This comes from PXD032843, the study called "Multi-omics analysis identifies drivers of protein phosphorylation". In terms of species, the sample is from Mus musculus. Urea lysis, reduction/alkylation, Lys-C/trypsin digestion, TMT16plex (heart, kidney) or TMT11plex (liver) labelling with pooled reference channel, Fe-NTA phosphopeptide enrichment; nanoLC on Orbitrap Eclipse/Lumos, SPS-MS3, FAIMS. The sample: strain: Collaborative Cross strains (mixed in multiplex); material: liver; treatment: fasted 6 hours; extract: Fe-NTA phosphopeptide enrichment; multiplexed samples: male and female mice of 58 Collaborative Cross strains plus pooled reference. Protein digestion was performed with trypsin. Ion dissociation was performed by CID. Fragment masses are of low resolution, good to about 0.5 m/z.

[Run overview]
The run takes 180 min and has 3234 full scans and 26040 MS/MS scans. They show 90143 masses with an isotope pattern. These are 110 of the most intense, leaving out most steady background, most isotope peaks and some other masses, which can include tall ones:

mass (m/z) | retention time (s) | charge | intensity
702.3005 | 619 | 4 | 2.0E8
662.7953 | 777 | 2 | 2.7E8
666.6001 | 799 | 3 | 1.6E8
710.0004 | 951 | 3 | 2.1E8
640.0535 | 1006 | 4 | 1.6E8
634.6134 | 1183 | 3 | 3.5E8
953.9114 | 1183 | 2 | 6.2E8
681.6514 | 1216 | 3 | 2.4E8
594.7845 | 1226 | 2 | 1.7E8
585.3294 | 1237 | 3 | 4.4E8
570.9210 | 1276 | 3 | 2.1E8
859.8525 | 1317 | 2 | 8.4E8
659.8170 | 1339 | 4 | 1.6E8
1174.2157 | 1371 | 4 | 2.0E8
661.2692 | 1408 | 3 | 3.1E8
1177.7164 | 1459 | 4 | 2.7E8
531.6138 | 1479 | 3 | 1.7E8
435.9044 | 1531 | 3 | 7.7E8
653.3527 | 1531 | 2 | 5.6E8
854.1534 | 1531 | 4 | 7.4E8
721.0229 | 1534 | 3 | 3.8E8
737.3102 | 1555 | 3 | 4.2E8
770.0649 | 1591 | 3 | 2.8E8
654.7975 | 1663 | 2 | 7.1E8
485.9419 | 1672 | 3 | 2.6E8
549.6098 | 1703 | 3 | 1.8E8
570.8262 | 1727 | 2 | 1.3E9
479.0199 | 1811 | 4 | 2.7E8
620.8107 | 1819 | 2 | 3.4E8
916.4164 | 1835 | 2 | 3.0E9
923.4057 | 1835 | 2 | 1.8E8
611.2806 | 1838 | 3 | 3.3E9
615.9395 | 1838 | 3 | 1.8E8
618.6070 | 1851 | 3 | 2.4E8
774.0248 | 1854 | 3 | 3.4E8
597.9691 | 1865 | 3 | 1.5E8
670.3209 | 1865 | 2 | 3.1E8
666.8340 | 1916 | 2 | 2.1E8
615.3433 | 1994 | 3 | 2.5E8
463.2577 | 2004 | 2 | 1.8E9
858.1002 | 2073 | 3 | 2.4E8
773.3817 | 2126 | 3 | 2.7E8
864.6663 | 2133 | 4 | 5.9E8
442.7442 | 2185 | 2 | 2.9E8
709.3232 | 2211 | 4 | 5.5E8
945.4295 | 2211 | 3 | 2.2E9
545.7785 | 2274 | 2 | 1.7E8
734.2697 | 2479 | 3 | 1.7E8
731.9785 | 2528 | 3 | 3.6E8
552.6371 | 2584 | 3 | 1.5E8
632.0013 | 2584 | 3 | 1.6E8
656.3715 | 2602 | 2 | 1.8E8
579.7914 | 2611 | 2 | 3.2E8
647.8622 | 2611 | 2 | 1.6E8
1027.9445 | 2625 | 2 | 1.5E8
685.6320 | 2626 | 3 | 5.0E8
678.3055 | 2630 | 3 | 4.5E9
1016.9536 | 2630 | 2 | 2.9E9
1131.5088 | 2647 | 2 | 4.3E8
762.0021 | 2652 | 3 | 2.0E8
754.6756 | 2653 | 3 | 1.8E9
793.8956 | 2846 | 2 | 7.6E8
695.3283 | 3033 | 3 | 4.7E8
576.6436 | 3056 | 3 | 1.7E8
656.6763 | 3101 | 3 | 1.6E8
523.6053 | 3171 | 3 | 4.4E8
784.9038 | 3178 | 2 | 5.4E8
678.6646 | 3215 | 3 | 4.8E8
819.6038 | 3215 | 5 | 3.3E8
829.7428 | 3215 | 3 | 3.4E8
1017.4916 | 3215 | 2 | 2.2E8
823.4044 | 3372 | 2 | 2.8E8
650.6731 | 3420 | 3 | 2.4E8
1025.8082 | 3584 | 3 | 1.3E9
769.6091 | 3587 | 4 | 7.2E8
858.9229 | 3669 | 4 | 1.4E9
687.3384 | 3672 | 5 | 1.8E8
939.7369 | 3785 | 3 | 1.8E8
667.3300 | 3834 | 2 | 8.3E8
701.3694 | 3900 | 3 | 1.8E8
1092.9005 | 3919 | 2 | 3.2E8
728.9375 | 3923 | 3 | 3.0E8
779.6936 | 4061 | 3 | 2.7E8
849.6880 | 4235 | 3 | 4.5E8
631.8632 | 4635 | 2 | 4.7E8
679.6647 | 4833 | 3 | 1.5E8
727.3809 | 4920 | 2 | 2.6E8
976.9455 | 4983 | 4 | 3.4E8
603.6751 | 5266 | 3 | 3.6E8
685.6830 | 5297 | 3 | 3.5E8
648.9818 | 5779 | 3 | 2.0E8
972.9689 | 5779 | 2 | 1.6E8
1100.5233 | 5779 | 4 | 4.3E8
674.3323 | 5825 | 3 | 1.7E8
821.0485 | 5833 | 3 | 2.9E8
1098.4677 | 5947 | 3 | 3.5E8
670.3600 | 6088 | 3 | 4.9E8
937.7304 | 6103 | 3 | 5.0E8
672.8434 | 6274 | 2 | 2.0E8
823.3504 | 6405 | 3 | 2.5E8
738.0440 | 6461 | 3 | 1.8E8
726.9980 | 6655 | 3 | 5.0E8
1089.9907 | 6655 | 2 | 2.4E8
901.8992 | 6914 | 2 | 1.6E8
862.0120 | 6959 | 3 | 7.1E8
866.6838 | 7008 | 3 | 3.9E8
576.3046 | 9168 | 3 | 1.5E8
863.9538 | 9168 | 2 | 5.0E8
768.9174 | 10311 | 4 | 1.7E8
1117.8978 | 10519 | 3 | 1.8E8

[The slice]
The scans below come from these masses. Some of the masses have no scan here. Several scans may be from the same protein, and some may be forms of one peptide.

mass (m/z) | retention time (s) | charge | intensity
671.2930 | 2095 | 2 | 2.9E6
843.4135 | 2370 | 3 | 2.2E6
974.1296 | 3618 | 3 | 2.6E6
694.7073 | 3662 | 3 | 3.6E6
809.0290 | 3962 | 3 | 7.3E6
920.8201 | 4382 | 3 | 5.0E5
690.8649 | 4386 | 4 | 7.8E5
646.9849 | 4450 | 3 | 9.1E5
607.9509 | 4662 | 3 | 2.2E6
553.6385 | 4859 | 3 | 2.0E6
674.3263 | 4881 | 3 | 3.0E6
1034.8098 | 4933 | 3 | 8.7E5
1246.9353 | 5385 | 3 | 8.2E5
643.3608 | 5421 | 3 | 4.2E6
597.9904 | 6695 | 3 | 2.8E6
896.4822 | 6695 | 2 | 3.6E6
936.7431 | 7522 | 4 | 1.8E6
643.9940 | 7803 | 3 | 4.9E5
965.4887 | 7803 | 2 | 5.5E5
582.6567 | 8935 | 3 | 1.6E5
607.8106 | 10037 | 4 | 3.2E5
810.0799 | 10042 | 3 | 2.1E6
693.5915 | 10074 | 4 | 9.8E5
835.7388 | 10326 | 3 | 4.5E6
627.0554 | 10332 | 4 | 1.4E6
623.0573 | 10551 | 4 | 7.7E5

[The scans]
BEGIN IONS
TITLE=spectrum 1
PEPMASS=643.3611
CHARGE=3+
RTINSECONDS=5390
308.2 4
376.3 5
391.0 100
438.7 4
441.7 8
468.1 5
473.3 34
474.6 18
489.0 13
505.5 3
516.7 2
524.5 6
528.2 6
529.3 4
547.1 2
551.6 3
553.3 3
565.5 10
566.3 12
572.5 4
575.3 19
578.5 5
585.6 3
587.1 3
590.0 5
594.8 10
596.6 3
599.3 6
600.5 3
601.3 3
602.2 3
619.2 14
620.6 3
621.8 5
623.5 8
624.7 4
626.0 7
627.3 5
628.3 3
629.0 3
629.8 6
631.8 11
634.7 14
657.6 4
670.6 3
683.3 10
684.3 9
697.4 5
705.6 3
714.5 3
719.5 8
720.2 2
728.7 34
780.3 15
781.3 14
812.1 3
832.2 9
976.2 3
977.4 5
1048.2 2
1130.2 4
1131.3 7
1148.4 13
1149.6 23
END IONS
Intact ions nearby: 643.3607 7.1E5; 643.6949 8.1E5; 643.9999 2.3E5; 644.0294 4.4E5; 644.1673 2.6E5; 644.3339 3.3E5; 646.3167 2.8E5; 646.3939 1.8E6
Best candidate: (+229.16)-SQT(+79.97)PPGVATPPIPK(+229.16), 60%; alternatively (+229.16)-SQTPPGVAT(+79.97)PPIPK(+229.16), 25%; alternatively (+229.16)-S(+79.97)QTPPGVATPPIPK(+229.16), 10%
The site of the modification is ambiguous.
Annotated peaks under the best match: 391.0 -> y5 2+, 473.3 -> y2, 728.7 -> b12 2+, 780.3 -> y5, 489.0 -> b7 2+, 1148.4 -> b9, 565.5 -> b9-H2O 2+, 683.3 -> y4, 594.8 -> y10-NH3 2+ or y10-H2O 2+, 623.5 -> b10 2+, 528.2 -> b3-H3PO4, 376.3 -> y1, 976.2 -> b7

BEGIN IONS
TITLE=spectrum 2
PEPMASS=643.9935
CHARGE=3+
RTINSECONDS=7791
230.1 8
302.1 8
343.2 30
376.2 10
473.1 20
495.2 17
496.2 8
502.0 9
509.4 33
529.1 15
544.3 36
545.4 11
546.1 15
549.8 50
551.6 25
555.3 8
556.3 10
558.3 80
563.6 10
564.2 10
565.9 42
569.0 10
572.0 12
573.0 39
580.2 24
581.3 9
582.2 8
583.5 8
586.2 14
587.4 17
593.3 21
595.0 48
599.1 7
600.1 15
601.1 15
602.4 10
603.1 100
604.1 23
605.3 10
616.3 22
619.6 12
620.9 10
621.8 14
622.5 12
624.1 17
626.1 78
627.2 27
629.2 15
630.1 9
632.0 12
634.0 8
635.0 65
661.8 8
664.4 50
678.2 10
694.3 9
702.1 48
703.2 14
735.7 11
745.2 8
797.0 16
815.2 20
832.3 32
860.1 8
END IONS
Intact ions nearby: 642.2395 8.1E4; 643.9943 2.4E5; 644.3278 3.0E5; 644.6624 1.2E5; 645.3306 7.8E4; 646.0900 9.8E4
Best candidate: (+229.16)-IPGT(+79.97)PGPWLVPSEDR, 90%
Annotated peaks: 603.1 -> y5, 558.3 -> b8 2+, 549.8 -> y9 2+, 664.4 -> b10 2+, 702.1 -> y6, 565.9 -> b9-H3PO4 2+, 509.4 -> b8-H3PO4 2+, 832.3 -> b6, 343.2 -> b1, 580.2 -> b4-H3PO4, 604.1 -> y5 13C, 815.2 -> y7, 703.2 -> y6 13C, 586.2 -> y5-NH3, 678.2 -> b4, 581.3 -> b4-H3PO4 13C, 745.2 -> y14-H3PO4 2+

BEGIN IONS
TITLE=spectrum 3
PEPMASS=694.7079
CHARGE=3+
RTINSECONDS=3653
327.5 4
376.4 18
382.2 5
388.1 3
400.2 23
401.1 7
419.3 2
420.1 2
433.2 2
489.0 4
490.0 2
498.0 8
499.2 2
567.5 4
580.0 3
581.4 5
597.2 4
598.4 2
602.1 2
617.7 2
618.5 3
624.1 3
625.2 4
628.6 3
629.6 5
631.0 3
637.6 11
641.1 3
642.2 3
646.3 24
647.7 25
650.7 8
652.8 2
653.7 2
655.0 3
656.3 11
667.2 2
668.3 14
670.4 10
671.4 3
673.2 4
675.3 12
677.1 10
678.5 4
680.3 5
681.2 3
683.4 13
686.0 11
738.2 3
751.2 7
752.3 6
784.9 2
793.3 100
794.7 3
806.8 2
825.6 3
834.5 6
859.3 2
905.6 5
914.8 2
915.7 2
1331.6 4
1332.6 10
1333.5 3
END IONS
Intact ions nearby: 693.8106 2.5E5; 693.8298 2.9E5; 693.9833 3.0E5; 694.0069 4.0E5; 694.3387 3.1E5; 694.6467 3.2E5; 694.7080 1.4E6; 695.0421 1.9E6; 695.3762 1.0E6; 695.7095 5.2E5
Best candidate: (+229.16)-TS(+79.97)PRPSPEAVAIGHVVR, 70%; alternatively (+229.16)-TSPRPS(+79.97)PEAVAIGHVVR, 15%; alternatively none of these, 15%
The site of the modification is ambiguous.
Annotated peaks under the best match: 793.3 -> y15 2+, 400.2 -> b2-H3PO4, 376.4 -> b4 2+ or y7 2+, 498.0 -> b2, 401.1 -> b2-H3PO4 13C, 581.4 -> b8 2+, 680.3 -> y6, 905.6 -> b16-H3PO4 2+, 681.2 -> y6 13C, 499.2 -> b2 13C, 419.3 -> b6-H3PO4 2+, 652.8 -> b11-H3PO4 2+

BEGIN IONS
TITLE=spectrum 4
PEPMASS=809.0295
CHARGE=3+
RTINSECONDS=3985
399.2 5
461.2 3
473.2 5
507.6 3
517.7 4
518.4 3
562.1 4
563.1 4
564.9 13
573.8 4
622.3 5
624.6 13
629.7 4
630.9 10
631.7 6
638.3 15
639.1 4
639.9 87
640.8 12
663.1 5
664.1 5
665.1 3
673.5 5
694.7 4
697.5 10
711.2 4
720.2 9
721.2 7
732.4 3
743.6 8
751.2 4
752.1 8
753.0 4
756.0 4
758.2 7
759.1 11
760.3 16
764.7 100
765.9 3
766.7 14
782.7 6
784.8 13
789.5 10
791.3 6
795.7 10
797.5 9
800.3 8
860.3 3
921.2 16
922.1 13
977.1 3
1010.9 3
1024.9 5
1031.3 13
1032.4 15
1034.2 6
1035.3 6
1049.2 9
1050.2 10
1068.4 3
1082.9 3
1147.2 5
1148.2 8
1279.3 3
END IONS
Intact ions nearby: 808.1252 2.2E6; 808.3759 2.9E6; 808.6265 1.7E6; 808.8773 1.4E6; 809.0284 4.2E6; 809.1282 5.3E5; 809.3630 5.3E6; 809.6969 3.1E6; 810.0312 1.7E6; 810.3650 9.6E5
Best candidate: (+229.16)-TMTTNS(+79.97)SDPFLNSGTYHSR, 40%; alternatively (+229.16)-TMTT(+79.97)NSSDPFLNSGTYHSR, 25%; alternatively (+229.16)-TMTTNSS(+79.97)DPFLNSGTYHSR, 15%; alternatively (+229.16)-TMT(+79.97)TNSSDPFLNSGTYHSR, 10%
The site of the modification is ambiguous.
Annotated peaks under the best match: 639.9 -> y11 2+, 760.3 -> b5-H2O, 921.2 -> y8, 1032.4 -> b7, 630.9 -> y11-H2O 2+, 697.5 -> y12 2+, 720.2 -> y6, 743.6 -> b11-H2O 2+, 1147.2 -> b8, 399.2 -> y3, 664.1 -> b4, 663.1 -> y5, 563.1 -> b3, 573.8 -> b9-H3PO4 2+, 562.1 -> y4, 517.7 -> y9 2+

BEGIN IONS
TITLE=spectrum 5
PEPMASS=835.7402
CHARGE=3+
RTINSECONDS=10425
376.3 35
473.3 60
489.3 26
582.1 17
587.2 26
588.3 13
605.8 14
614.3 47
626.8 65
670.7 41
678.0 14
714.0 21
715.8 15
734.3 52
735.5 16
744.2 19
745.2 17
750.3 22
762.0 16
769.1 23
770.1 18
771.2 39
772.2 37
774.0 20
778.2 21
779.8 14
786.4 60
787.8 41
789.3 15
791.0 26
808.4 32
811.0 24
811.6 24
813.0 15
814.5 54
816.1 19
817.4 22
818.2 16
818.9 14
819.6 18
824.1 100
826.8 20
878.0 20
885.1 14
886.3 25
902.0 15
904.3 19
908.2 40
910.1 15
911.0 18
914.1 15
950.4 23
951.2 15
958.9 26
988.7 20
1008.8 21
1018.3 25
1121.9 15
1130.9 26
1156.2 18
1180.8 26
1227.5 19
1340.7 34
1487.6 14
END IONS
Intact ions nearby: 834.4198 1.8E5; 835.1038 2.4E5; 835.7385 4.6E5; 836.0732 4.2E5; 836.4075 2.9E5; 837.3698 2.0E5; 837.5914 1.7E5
Best candidate: (+229.16)-GDSET(+79.97)DLEALFNAVM(+15.99)NPK(+229.16), 60%; alternatively (+229.16)-GDS(+79.97)ETDLEALFNAVM(+15.99)NPK(+229.16), 35%
The site of the modification is ambiguous.
Annotated peaks under the best match: 473.3 -> y2, 734.3 -> y4, 614.3 -> b9 2+, 787.8 -> b13-H3PO4 2+, 670.7 -> b10 2+, 376.3 -> y1, 1340.7 -> b10, 587.2 -> y3, 489.3 -> b3, 1018.3 -> y7, 1008.8 -> y15 2+, 1227.5 -> b9, 904.3 -> y6, 744.2 -> b11 2+, 911.0 -> b15-H3PO4 2+, 735.5 -> b11-H2O 2+, 914.1 -> b6, 1487.6 -> b11, 588.3 -> y3 13C

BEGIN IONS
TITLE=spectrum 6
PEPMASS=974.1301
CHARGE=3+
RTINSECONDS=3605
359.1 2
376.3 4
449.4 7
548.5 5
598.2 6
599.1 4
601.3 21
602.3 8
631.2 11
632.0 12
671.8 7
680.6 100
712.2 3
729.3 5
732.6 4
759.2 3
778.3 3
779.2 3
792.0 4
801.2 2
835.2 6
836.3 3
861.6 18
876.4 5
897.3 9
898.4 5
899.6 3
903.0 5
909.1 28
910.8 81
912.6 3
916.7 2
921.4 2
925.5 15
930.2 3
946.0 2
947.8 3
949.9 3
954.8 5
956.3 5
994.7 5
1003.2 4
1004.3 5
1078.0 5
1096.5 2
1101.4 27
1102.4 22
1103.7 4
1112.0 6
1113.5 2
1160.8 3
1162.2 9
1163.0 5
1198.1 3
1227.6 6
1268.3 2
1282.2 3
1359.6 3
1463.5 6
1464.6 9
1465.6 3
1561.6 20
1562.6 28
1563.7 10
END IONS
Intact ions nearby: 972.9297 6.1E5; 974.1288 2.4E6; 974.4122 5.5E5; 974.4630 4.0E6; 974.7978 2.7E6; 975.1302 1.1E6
Best candidate: (+229.16)-EPAAPAS(+79.97)PAPS(+79.97)PVPS(+79.97)PTPAQPQK(+229.16), 85%; alternatively (+229.16)-EPAAPAS(+79.97)PAPS(+79.97)PVPSPT(+79.97)PAQPQK(+229.16), 10%
The site of the modification is ambiguous.
Annotated peaks under the best match: 680.6 -> y10 2+ or y11-H3PO4 2+, 910.8 -> y14 2+, 1101.4 -> b9, 1102.4 -> b9 13C, 601.3 -> y3, 1561.6 -> b13, 861.6 -> y13 2+ or y14-H3PO4 2+, 632.0 -> y9 2+, 631.2 -> y10-H3PO4 2+, 1162.2 -> y19 2+, 897.3 -> y6 or y15-H3PO4 2+, 602.3 -> y3 13C, 598.2 -> b4, 1463.5 -> b13-H3PO4, 1078.0 -> y17 2+, 1359.6 -> y10, 778.3 -> y12 2+, 1096.5 -> b19 2+

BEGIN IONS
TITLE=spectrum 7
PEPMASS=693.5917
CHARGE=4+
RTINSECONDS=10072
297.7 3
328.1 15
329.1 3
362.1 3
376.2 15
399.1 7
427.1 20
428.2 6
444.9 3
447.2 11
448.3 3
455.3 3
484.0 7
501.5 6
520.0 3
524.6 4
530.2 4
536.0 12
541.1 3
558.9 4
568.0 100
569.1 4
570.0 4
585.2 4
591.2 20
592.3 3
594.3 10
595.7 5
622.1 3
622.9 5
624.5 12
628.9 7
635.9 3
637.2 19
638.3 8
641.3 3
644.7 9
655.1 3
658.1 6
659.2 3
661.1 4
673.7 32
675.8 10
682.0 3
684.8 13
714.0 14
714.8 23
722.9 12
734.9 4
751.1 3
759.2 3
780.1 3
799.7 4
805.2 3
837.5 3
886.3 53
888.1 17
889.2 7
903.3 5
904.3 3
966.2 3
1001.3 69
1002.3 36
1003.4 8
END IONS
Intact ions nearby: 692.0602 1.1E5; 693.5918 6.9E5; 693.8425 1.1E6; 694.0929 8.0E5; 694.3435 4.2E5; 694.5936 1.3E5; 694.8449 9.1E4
Best candidate: (+229.16)-QSS(+79.97)FEIPDDVPLPAGWEM(+15.99)AK(+229.16), 50%; alternatively (+229.16)-QS(+79.97)SFEIPDDVPLPAGWEM(+15.99)AK(+229.16), 45%
The site of the modification is ambiguous.
Annotated peaks under the best match: 568.0 -> y8 2+, 1001.3 -> b6, 886.3 -> y14 2+, 1002.3 -> b6 13C, 714.8 -> b10 2+, 427.1 -> b2-H2O, 888.1 -> b5, 376.2 -> y1, 624.5 -> y9 2+, 447.2 -> y2, 594.3 -> y3, 889.2 -> b5 13C, 448.3 -> y2 13C, 837.5 -> y13 2+, 759.2 -> b4

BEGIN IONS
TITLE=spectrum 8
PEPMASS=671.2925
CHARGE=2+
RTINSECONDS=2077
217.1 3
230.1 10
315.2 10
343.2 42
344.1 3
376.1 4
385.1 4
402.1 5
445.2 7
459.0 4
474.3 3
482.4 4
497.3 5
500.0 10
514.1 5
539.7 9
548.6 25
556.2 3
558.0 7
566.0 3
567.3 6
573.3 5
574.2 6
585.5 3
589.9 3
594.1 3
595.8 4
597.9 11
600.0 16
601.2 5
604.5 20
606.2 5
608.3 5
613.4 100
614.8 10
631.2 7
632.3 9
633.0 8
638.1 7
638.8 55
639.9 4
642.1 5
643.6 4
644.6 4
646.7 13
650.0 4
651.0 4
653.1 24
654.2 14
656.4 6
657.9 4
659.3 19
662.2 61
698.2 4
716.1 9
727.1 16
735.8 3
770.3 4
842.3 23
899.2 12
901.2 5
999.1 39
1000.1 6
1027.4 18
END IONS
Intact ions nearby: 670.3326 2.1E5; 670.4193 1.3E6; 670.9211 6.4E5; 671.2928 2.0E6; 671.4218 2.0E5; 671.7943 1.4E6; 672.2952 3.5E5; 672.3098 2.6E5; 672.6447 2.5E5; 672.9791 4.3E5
Best candidate: (+229.16)-LPGETDGQS(+79.97)E, 99%
Annotated peaks: 662.2 -> prec-H2O 2+, 343.2 -> b1, 999.1 -> y9, 842.3 -> b6, 1027.4 -> b8, 727.1 -> b5, 899.2 -> b7, 597.9 -> y5-NH3, 500.0 -> y4, 315.2 -> a1, 614.8 -> y5, 716.1 -> y6, 1000.1 -> y9 13C, 608.3 -> b4-H2O, 402.1 -> y4-H3PO4, 901.2 -> y9-H3PO4, 497.3 -> b3, 217.1 -> y2-H3PO4

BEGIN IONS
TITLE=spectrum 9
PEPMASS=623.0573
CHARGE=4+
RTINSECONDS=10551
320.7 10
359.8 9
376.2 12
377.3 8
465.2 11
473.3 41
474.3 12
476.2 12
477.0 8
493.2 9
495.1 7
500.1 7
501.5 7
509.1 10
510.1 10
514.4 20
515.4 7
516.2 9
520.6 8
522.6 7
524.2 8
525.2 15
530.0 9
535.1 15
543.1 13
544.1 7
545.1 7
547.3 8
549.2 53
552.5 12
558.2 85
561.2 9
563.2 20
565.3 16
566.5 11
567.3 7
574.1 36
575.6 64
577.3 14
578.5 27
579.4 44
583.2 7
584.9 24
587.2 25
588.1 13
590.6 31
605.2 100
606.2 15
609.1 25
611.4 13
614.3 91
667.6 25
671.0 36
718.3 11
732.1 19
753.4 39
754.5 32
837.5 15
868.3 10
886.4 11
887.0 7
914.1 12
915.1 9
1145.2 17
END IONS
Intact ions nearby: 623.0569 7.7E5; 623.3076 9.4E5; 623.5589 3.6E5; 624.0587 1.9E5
Best candidate: (+229.16)-GDS(+79.97)ETDLEALFNAVMNPK(+229.16), 70%; alternatively (+229.16)-GDSET(+79.97)DLEALFNAVMNPK(+229.16), 30%
The site of the modification is ambiguous.
Annotated peaks under the best match: 605.2 -> b9-H2O 2+, 614.3 -> b9 2+, 575.6 -> y8 2+, 473.3 -> y2, 671.0 -> b10 2+, 587.2 -> y3, 667.6 -> y10 2+, 732.1 -> y11 2+, 565.3 -> b9-H3PO4 2+, 376.2 -> y1, 474.3 -> y2 13C, 718.3 -> y4, 886.4 -> b14 2+ or a6, 359.8 -> y4 2+

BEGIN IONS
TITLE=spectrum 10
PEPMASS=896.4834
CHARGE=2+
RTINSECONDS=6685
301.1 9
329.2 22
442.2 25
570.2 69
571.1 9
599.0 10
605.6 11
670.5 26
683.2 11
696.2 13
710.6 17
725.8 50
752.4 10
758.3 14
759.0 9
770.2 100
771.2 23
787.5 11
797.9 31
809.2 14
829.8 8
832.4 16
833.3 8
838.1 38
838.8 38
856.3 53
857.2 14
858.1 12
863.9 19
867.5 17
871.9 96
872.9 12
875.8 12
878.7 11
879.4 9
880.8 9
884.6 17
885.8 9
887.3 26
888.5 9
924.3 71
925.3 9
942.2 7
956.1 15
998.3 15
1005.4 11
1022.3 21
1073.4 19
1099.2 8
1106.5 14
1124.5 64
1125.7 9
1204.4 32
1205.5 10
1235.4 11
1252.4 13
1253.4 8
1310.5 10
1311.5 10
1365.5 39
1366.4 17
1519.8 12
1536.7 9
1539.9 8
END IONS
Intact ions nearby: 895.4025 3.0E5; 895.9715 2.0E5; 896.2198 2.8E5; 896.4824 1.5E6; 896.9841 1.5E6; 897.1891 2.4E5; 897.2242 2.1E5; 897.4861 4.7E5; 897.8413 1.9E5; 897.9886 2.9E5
Best candidate: (+229.16)-VIQGS(+79.97)LDSLPQAVR, 98%
Annotated peaks: 770.2 -> y7, 924.3 -> b7-H3PO4, 570.2 -> y5 or b3, 1124.5 -> b9-H3PO4 or y11-H3PO4, 1365.5 -> y13-H3PO4, 887.3 -> prec-H2O 2+, 442.2 -> b2, 771.2 -> y7 13C, 329.2 -> b1, 1022.3 -> b7, 1366.4 -> y13-H3PO4 13C, 998.3 -> y9, 809.2 -> b6-H3PO4, 696.2 -> b5-H3PO4, 1252.4 -> y12-H3PO4, 1519.8 -> b13-H3PO4, 1005.4 -> b7-NH3, 683.2 -> y6, 879.4 -> a6, 925.3 -> b7-H3PO4 13C, 301.1 -> a1, 1253.4 -> y12-H3PO4 13C

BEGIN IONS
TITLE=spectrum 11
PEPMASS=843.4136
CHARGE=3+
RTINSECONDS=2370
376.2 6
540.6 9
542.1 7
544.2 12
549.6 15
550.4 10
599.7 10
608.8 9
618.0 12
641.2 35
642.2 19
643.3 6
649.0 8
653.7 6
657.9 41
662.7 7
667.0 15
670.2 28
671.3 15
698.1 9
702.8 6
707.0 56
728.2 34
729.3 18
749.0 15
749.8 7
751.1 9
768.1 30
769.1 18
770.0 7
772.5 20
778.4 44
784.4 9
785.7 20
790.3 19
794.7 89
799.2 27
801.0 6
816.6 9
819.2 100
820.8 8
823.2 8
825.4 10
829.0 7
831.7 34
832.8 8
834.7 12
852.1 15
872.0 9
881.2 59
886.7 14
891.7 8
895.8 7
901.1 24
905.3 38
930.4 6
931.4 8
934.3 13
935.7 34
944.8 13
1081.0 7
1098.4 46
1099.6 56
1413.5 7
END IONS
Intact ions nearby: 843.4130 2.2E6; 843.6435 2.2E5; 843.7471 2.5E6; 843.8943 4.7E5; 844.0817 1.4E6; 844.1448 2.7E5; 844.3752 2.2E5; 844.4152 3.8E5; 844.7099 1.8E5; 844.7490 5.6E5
Best candidate: (+229.16)-RSSQPS(+79.97)PTT(+79.97)VPASDSPPAK(+229.16), 35%; alternatively (+229.16)-RSSQPS(+79.97)PT(+79.97)TVPASDSPPAK(+229.16), 25%; alternatively (+229.16)-RS(+79.97)SQPS(+79.97)PTTVPASDSPPAK(+229.16), 15%; alternatively (+229.16)-RSS(+79.97)QPS(+79.97)PTTVPASDSPPAK(+229.16), 10%; alternatively none of these, 15%
The site of the modification is ambiguous.
Annotated peaks under the best match: 794.7 -> b13-H3PO4 2+, 1098.4 -> y9, 641.2 -> y4, 728.2 -> y5, 670.2 -> b4-H2O, 901.1 -> b14 2+, 642.2 -> y4 13C, 729.3 -> y5 13C, 671.3 -> b4-H2O 13C, 852.1 -> b14-H3PO4 2+, 549.6 -> y9 2+, 667.0 -> b10-H3PO4 2+, 934.3 -> b6-H2O, 944.8 -> b15 2+, 544.2 -> y3, 834.7 -> b13-NH3 2+ or b13-H2O 2+, 599.7 -> y10 2+, 825.4 -> y6-H2O, 872.0 -> y15-H3PO4 2+ or y14 2+, 540.6 -> y9-H2O 2+, 751.1 -> b12-H3PO4 2+, 823.2 -> y14-H3PO4 2+, 891.7 -> b14-H2O 2+, 895.8 -> b15-H3PO4 2+, 542.1 -> b3-H2O, 1413.5 -> b10-NH3, 930.4 -> y7, 376.2 -> y1

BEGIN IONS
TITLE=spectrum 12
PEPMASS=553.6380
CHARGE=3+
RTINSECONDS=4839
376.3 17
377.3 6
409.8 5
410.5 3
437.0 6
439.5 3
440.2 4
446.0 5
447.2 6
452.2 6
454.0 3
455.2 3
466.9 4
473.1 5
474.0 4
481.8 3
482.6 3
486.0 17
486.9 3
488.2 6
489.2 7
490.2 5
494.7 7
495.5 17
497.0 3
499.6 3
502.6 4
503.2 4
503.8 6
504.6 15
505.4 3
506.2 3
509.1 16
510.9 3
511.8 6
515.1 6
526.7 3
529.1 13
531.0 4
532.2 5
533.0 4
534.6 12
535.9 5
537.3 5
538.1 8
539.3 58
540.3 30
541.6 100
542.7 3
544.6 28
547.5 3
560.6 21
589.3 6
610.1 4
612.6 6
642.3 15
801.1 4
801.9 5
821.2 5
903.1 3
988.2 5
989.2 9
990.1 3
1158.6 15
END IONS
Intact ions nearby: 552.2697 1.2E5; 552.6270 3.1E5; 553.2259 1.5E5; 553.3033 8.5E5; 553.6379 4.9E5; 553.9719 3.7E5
Best candidate: (+229.16)-S(+79.97)TTTGHLIYK(+229.16), 45%; alternatively (+229.16)-STT(+79.97)TGHLIYK(+229.16), 20%; alternatively (+229.16)-ST(+79.97)TTGHLIYK(+229.16), 15%; alternatively (+229.16)-STTT(+79.97)GHLIYK(+229.16), 10%
The site of the modification is ambiguous.
Annotated peaks under the best match: 539.3 -> y2, 560.6 -> b8 2+, 376.3 -> y1, 495.5 -> b7-H2O 2+, 642.3 -> b9 2+, 504.6 -> b7 2+, 377.3 -> y1 13C, 511.8 -> b8-H3PO4 2+, 531.0 -> y7 2+, 455.2 -> b7-H3PO4 2+

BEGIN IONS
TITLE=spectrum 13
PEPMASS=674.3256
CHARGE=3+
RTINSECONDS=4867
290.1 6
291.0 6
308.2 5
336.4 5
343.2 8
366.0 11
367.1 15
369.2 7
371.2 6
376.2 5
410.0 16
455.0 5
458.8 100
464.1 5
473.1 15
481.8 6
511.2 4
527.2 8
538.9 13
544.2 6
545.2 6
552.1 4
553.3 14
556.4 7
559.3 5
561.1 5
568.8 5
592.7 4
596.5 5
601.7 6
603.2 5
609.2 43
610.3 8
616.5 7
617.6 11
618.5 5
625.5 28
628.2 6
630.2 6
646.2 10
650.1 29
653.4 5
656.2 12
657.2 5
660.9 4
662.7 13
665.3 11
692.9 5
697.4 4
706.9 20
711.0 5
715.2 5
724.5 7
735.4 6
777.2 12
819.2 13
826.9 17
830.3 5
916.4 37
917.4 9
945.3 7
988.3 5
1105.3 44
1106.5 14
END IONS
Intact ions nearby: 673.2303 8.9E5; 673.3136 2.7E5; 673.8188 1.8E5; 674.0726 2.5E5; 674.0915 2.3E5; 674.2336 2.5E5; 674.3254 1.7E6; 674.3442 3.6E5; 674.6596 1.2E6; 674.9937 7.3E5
Best candidate: (+229.16)-LPSTSDDC(+57.02)PPIGT(+79.97)PVR, 99%
Annotated peaks: 458.8 -> y8 2+, 1105.3 -> b8, 609.2 -> y5, 916.4 -> y8, 650.1 -> b10 2+, 706.9 -> b11 2+, 410.0 -> y8-H3PO4 2+ or y7 2+, 473.1 -> b7 2+, 553.3 -> b8 2+, 1106.5 -> b8 13C, 538.9 -> y9 2+, 819.2 -> y7, 777.2 -> b13-H3PO4 2+, 343.2 -> b1, 527.2 -> b3, 945.3 -> b7, 371.2 -> y3, 601.7 -> b9 2+, 628.2 -> b4, 735.4 -> b12 2+, 830.3 -> b6, 715.2 -> b5, 592.7 -> b9-H2O 2+, 511.2 -> y5-H3PO4, 552.1 -> y4

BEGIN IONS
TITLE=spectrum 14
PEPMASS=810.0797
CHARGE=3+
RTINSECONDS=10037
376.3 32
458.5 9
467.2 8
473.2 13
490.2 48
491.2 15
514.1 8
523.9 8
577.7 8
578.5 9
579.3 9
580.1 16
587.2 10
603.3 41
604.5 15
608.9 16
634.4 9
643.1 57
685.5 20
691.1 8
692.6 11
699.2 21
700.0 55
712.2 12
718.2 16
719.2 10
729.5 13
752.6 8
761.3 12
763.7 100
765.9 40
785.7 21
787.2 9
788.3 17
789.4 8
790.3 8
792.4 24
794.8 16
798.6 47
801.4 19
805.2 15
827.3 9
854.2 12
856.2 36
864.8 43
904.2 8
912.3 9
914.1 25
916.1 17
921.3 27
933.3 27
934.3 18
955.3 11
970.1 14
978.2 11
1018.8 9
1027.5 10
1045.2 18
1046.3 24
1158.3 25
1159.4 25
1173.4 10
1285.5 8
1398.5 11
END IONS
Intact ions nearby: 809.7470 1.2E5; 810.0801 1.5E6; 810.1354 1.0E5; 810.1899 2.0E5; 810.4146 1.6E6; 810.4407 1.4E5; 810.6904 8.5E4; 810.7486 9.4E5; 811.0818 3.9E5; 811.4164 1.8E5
Best candidate: (+229.16)-PGSQLDSMLGS(+79.97)LQSDLNK(+229.16), 85%; alternatively (+229.16)-PGSQLDS(+79.97)MLGSLQSDLNK(+229.16), 10%
The site of the modification is ambiguous.
Annotated peaks under the best match: 763.7 -> b13-H3PO4 2+, 643.1 -> y10-H3PO4 2+ or b11-H3PO4 2+, 490.2 -> y2, 864.8 -> b15-H3PO4 2+, 603.3 -> y3, 856.2 -> b14 2+, 376.3 -> y1, 933.3 -> y6, 914.1 -> b7, 1158.3 -> b9, 1046.3 -> y7, 699.2 -> b12-H3PO4 2+, 801.4 -> y12 2+, 1045.2 -> b8, 934.3 -> y6 13C, 788.3 -> y5-NH3, 718.2 -> y4, 580.1 -> b9 2+, 604.5 -> y3 13C, 491.2 -> y2 13C, 805.2 -> y5, 712.2 -> b5, 692.6 -> y10 2+, 787.2 -> y5-H2O, 827.3 -> b6, 1285.5 -> y10-H3PO4, 789.4 -> y5-NH3 13C, 467.2 -> y6 2+, 752.6 -> y12-H3PO4 2+, 904.2 -> b15-H2O 2+

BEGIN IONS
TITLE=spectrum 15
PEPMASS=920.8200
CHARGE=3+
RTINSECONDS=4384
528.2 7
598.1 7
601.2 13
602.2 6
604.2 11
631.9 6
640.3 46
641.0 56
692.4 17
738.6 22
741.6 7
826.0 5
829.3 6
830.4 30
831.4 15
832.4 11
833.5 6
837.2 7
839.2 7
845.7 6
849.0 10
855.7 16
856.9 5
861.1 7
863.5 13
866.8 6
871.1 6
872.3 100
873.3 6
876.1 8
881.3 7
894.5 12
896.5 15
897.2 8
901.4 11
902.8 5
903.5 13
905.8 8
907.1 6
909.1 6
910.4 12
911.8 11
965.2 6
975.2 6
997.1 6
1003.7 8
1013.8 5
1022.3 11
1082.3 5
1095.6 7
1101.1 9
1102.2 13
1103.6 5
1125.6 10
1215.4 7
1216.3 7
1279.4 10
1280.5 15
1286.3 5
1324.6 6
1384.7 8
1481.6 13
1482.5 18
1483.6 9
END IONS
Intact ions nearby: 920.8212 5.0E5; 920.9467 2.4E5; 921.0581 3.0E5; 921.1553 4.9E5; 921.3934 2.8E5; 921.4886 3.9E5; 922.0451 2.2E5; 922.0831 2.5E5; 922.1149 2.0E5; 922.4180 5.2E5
Compared with scan 6, this peptide measures about 159.93 Da lighter. Recurring here: scan 6's b4 and y3. Shifted by that mass, divided by the ion's charge: scan 6's y14 2+ to 830.4.
Best candidate: (+229.16)-EPAAPAS(+79.97)PAPSPVPSPTPAQPQK(+229.16), 85%; alternatively (+229.16)-EPAAPASPAPS(+79.97)PVPSPTPAQPQK(+229.16), 5%
The site of the modification is ambiguous.
Annotated peaks under the best match: 640.3 -> y10 2+, 830.4 -> y14 2+, 738.6 -> y12 2+, 692.4 -> b13-H3PO4 2+, 601.2 -> y3, 1481.6 -> b13, 1279.4 -> y10, 897.2 -> y6, 1095.6 -> y8, 598.1 -> b4, 602.2 -> y3 13C

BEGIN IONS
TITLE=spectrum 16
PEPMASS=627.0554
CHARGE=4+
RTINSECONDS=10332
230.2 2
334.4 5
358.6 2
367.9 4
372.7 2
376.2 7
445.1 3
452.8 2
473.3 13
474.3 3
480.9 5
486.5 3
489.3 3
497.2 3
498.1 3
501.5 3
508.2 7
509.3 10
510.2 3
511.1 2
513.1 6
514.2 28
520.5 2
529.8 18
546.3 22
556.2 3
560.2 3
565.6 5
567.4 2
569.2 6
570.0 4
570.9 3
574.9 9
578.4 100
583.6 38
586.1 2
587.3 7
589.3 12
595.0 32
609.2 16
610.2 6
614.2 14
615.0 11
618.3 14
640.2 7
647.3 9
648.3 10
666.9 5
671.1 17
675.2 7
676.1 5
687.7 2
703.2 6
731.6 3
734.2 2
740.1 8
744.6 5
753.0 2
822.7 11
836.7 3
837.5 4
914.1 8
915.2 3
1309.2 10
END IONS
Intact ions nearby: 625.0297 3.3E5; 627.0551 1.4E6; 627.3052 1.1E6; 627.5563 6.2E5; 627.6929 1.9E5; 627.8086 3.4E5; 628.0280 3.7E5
Best candidate: (+229.16)-GDSET(+79.97)DLEALFNAVM(+15.99)NPK(+229.16), 90%; alternatively (+229.16)-GDS(+79.97)ETDLEALFNAVM(+15.99)NPK(+229.16), 5%
The site of the modification is ambiguous.
Annotated peaks under the best match: 583.6 -> y8 2+, 514.2 -> b7 2+, 529.8 -> b8-H3PO4 2+, 671.1 -> b10 2+, 614.2 -> b9 2+, 618.3 -> b4, 473.3 -> y2, 740.1 -> y11 2+, 376.2 -> y1, 587.3 -> y3, 474.3 -> y2 13C, 489.3 -> b3, 452.8 -> y6 2+

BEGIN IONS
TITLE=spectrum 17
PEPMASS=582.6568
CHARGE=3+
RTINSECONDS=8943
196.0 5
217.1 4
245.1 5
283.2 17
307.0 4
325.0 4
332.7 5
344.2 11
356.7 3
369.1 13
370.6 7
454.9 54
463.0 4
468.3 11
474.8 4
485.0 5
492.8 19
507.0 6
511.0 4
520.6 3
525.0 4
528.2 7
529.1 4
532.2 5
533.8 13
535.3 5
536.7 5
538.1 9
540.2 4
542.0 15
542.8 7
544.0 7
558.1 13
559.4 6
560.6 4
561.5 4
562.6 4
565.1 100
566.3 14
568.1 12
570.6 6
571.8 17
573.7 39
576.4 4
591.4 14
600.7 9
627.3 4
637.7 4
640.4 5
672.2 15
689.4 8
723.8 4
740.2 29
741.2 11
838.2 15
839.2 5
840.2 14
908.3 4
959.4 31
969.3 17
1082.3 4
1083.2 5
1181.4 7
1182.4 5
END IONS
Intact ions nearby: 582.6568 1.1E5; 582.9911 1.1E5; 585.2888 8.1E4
Best candidate: (+229.16)-LSQS(+79.97)IPFVPVPPR, 70%; alternatively (+229.16)-LS(+79.97)QSIPFVPVPPR, 25%
The site of the modification is ambiguous.
Annotated peaks under the best match: 565.1 -> y5, 454.9 -> y8 2+, 740.2 -> b5-H3PO4, 492.8 -> b7-H3PO4 2+, 283.2 -> y5 2+, 542.0 -> b7 2+ or b8-H3PO4 2+, 838.2 -> b5, 591.4 -> b8 2+, 369.1 -> y3, 558.1 -> b3, 741.2 -> b5-H3PO4 13C, 468.3 -> b6 2+ or y4, 1181.4 -> b8, 839.2 -> b5 13C, 332.7 -> y6 2+, 1182.4 -> b8 13C, 908.3 -> y8, 1082.3 -> b7, 540.2 -> b3-H2O, 627.3 -> b4-H3PO4

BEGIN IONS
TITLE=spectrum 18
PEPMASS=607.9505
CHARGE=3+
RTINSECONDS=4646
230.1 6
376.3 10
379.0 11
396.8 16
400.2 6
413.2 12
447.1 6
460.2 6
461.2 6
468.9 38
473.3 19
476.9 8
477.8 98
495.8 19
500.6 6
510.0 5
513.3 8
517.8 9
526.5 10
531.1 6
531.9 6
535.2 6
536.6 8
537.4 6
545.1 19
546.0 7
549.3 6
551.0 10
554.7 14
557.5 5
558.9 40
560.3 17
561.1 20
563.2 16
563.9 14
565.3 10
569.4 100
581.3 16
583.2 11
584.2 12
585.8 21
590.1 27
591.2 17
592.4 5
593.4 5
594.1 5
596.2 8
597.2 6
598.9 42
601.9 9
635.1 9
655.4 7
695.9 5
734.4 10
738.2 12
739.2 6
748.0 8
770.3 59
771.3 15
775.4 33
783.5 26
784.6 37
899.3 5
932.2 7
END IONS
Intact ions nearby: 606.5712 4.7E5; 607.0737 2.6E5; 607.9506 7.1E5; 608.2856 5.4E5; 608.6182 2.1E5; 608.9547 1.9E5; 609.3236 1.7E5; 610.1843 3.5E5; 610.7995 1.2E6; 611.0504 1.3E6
Best candidate: unknown

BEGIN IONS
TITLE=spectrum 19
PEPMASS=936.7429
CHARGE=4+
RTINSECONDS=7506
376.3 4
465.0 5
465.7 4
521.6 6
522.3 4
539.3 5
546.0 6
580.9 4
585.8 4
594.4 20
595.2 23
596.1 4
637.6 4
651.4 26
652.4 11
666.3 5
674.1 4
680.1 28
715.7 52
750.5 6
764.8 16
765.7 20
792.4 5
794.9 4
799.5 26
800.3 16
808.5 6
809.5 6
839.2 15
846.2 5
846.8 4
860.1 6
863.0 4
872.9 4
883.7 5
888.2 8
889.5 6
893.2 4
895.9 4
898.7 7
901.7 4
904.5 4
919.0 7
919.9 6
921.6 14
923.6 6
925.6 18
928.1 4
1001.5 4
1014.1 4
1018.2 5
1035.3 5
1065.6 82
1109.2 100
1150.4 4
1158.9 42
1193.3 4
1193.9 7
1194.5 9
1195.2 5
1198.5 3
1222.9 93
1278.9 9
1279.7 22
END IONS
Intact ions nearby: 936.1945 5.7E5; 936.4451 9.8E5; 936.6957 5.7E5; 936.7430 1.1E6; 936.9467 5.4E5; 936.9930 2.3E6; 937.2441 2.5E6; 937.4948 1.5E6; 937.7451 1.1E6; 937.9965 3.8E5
Best candidate: (+229.16)-AHSS(+79.97)PASLQLGAVSPGTLTASGVVSGPAAAPAAQHLR, 35%; alternatively (+229.16)-AHSSPAS(+79.97)LQLGAVSPGTLTASGVVSGPAAAPAAQHLR, 20%; alternatively (+229.16)-AHS(+79.97)SPASLQLGAVSPGTLTASGVVSGPAAAPAAQHLR, 10%; alternatively none of these, 35%
The site of the modification is ambiguous.
Annotated peaks under the best match: 715.7 -> b12 2+ or b13-H3PO4 2+, 680.1 -> b11 2+, 651.4 -> b10 2+, 595.2 -> b9 2+, 594.4 -> b4-H3PO4, 764.8 -> b13 2+, 1278.9 -> y28 2+, 1193.9 -> y26 2+, 546.0 -> b9-H3PO4 2+, 792.4 -> y7, 666.3 -> b12-H3PO4 2+

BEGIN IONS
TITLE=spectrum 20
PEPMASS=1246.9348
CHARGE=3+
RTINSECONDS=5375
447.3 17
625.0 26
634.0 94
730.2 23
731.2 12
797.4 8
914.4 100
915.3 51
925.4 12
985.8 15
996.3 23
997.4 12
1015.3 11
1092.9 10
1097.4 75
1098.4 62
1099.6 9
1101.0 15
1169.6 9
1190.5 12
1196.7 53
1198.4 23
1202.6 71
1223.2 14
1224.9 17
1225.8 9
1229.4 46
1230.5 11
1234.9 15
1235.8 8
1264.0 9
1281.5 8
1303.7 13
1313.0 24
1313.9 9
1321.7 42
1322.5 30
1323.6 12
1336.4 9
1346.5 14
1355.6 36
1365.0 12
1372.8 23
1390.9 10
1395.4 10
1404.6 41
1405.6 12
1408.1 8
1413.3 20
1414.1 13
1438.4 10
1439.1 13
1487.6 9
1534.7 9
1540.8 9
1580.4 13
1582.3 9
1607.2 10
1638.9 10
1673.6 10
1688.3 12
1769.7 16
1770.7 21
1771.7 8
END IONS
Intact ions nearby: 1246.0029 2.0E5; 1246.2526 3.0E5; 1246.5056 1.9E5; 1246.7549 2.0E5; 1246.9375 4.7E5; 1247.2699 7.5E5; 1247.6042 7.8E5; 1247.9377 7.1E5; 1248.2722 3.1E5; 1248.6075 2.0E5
Best candidate: (+229.16)-AYLGYQATPSGSSGSLSTSSSSS(+79.97)PPGTPSPADAK(+229.16), 25%; alternatively (+229.16)-AYLGYQATPSGSSGSLSTSSSSSPPGT(+79.97)PSPADAK(+229.16), 20%; alternatively (+229.16)-AYLGYQATPSGSSGSLSTSS(+79.97)SSSPPGTPSPADAK(+229.16), 5%; alternatively (+229.16)-AYLGYQATPSGSSGSLSTSSSS(+79.97)SPPGTPSPADAK(+229.16), 5%; alternatively none of these, 45%
The site of the modification is ambiguous.
Annotated peaks under the best match: 914.4 -> y7, 634.0 -> y11 2+ or b4, 1097.4 -> b8, 1098.4 -> b8 13C, 915.3 -> y7 13C, 1229.4 -> y24 2+, 1321.7 -> y26 2+, 730.2 -> y5, 996.3 -> b7, 1770.7 -> b16 13C, 1769.7 -> b16, 985.8 -> y18 2+, 1101.0 -> b21-H2O 2+, 731.2 -> y5 13C, 925.4 -> b6, 1015.3 -> y8, 1264.0 -> y25-H2O 2+, 797.4 -> b5, 1281.5 -> b10

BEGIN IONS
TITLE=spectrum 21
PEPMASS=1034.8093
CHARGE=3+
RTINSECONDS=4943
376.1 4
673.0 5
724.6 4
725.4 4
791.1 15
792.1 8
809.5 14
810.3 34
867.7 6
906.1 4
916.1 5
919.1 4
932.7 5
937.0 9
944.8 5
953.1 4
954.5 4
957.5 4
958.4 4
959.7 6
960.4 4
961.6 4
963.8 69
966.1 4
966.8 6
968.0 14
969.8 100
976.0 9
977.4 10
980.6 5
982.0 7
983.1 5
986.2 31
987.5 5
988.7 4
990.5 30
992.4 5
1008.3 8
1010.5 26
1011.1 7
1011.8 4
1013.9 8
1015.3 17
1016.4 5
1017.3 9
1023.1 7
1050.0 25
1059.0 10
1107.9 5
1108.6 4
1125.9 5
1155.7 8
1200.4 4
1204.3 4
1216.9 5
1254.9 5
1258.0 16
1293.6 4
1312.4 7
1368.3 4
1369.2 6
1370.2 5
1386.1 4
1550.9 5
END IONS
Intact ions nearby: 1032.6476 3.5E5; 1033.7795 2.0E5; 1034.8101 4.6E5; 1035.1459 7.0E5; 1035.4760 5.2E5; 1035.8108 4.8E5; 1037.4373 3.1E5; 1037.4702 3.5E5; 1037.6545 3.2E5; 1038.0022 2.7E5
Best candidate: (+229.16)-SYQNSPS(+79.97)S(+79.97)EDGIRPLPEYSTEK(+229.16), 60%; alternatively (+229.16)-SYQNS(+79.97)PSS(+79.97)EDGIRPLPEYSTEK(+229.16), 15%; alternatively (+229.16)-SYQNS(+79.97)PS(+79.97)SEDGIRPLPEYSTEK(+229.16), 10%; alternatively none of these, 15%
The site of the modification is ambiguous.
Annotated peaks under the best match: 810.3 -> y12 2+, 1010.5 -> b16-H3PO4 2+, 1050.0 -> y16-H3PO4 2+, 1015.3 -> y15 2+, 809.5 -> b5, 1312.4 -> y20 2+, 867.7 -> y13 2+, 954.5 -> b14 2+, 376.1 -> y1

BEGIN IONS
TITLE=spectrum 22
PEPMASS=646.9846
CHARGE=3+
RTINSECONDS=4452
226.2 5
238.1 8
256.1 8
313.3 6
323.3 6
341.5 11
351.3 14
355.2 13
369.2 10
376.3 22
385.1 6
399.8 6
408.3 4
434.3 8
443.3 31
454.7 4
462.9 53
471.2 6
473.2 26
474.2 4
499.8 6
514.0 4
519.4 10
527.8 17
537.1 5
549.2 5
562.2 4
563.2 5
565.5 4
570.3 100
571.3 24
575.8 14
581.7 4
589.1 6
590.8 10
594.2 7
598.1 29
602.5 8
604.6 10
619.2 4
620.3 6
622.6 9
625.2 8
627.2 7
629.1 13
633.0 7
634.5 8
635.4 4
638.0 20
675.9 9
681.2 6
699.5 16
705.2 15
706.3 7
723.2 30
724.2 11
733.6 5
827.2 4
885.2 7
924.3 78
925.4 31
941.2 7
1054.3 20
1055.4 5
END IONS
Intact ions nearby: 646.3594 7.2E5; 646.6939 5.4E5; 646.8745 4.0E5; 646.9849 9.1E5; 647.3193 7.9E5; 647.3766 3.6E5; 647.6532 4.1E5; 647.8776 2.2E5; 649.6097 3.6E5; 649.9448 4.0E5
Best candidate: (+229.16)-NYGS(+79.97)PLISGST(+79.97)PK(+229.16), 65%; alternatively (+229.16)-NYGS(+79.97)PLISGS(+79.97)TPK(+229.16), 15%; alternatively (+229.16)-NY(+79.97)GSPLISGST(+79.97)PK(+229.16), 5%; alternatively (+229.16)-NYGS(+79.97)PLIS(+79.97)GSTPK(+229.16), 5%
The site of the modification is ambiguous.
Annotated peaks under the best match: 443.3 -> y6 2+, 473.2 -> y2, 376.3 -> y1, 1054.3 -> b7, 527.8 -> b7 2+, 590.8 -> b9-H2O 2+, 434.3 -> y6-H2O 2+, 941.2 -> b6, 594.2 -> b10-H3PO4 2+, 471.2 -> b6 2+, 499.8 -> y7 2+, 399.8 -> y5 2+, 1055.4 -> b7 13C, 474.2 -> y2 13C

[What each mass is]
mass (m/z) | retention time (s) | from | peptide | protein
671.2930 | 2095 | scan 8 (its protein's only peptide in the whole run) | (+229.16)-LPGETDGQS(+79.97)E | Lyplal1 (rests on one peptide)
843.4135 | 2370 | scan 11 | (+229.16)-RSSQPS(+79.97)PTT(+79.97)VPASDSPPAK(+229.16) (site uncertain) | Map7d1
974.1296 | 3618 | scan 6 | (+229.16)-EPAAPAS(+79.97)PAPS(+79.97)PVPS(+79.97)PTPAQPQK(+229.16) (site uncertain) | Map7d1
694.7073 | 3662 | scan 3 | (+229.16)-TS(+79.97)PRPSPEAVAIGHVVR (site uncertain) | Magix
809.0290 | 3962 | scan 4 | (+229.16)-TMTTNS(+79.97)SDPFLNSGTYHSR (site uncertain) | Yap1
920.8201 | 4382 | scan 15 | (+229.16)-EPAAPAS(+79.97)PAPSPVPSPTPAQPQK(+229.16) (site uncertain) | Map7d1
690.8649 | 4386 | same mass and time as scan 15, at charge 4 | (+229.16)-EPAAPAS(+79.97)PAPSPVPSPTPAQPQK(+229.16) (site uncertain) | Map7d1
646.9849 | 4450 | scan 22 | (+229.16)-NYGS(+79.97)PLISGST(+79.97)PK(+229.16) (site uncertain) | Med1
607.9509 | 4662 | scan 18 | not assigned | -
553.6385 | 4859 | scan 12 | (+229.16)-S(+79.97)TTTGHLIYK(+229.16) (site uncertain) | Eef1a1 (or a close relative)
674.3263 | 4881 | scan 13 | (+229.16)-LPSTSDDC(+57.02)PPIGT(+79.97)PVR | Med1
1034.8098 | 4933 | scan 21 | (+229.16)-SYQNSPS(+79.97)S(+79.97)EDGIRPLPEYSTEK(+229.16) (site uncertain) | Med1
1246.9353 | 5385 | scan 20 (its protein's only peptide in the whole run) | (+229.16)-AYLGYQATPSGSSGSLSTSSSSS(+79.97)PPGTPSPADAK(+229.16) (only a guess) | Cebpb, if the peptide is right (rests on one peptide)
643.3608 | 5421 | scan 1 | (+229.16)-SQT(+79.97)PPGVATPPIPK(+229.16) (site uncertain) | Med1
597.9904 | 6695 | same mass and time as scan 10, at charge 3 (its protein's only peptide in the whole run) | (+229.16)-VIQGS(+79.97)LDSLPQAVR | Pck1 (rests on one peptide)
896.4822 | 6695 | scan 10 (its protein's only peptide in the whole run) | (+229.16)-VIQGS(+79.97)LDSLPQAVR | Pck1 (rests on one peptide)
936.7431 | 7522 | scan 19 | (+229.16)-AHSS(+79.97)PASLQLGAVSPGTLTASGVVSGPAAAPAAQHLR (only a guess) | Yap1, if the peptide is right
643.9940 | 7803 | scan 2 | (+229.16)-IPGT(+79.97)PGPWLVPSEDR | Magix
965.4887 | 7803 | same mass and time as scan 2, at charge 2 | (+229.16)-IPGT(+79.97)PGPWLVPSEDR | Magix
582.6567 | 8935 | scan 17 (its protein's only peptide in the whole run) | (+229.16)-LSQS(+79.97)IPFVPVPPR (site uncertain) | Trpm7 (rests on one peptide)
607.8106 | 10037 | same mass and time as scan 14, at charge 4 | (+229.16)-PGSQLDSMLGS(+79.97)LQSDLNK(+229.16) (site uncertain) | Pxn
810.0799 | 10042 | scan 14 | (+229.16)-PGSQLDSMLGS(+79.97)LQSDLNK(+229.16) (site uncertain) | Pxn
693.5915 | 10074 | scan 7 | (+229.16)-QSS(+79.97)FEIPDDVPLPAGWEM(+15.99)AK(+229.16) (site uncertain) | Yap1
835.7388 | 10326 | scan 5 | (+229.16)-GDSET(+79.97)DLEALFNAVM(+15.99)NPK(+229.16) (site uncertain) | Yap1
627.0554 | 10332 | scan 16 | (+229.16)-GDSET(+79.97)DLEALFNAVM(+15.99)NPK(+229.16) (site uncertain) | Yap1
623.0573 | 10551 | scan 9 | (+229.16)-GDS(+79.97)ETDLEALFNAVMNPK(+229.16) (site uncertain) | Yap1

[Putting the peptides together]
- Scans 1, 13, 21 and 22: 4 peptides of Mediator of RNA polymerase II transcription subunit 1 (Med1, Q925J9). These scans cover residues 793-808, 1049-1062, 1432-1444 and 1477-1498 of its 1575 residues.
- Scans 2 and 3: 2 peptides of PDZ domain-containing protein MAGIX (Magix, Q4KL35). These scans cover residues 256-272 and 285-299 of its 324 residues.
- Scans 4, 5, 7, 9 and 16: 3 peptides of Transcriptional coactivator YAP1 (Yap1, P46938). These scans cover residues 44-61, 147-166 and 361-379 of its 488 residues. Scan 19 may belong here too.
- Scans 6, 11 and 15: 2 peptides of MAP7 domain-containing protein 1 (Map7d1, A2AJI0). These scans cover residues 113-131 and 538-560 of its 846 residues.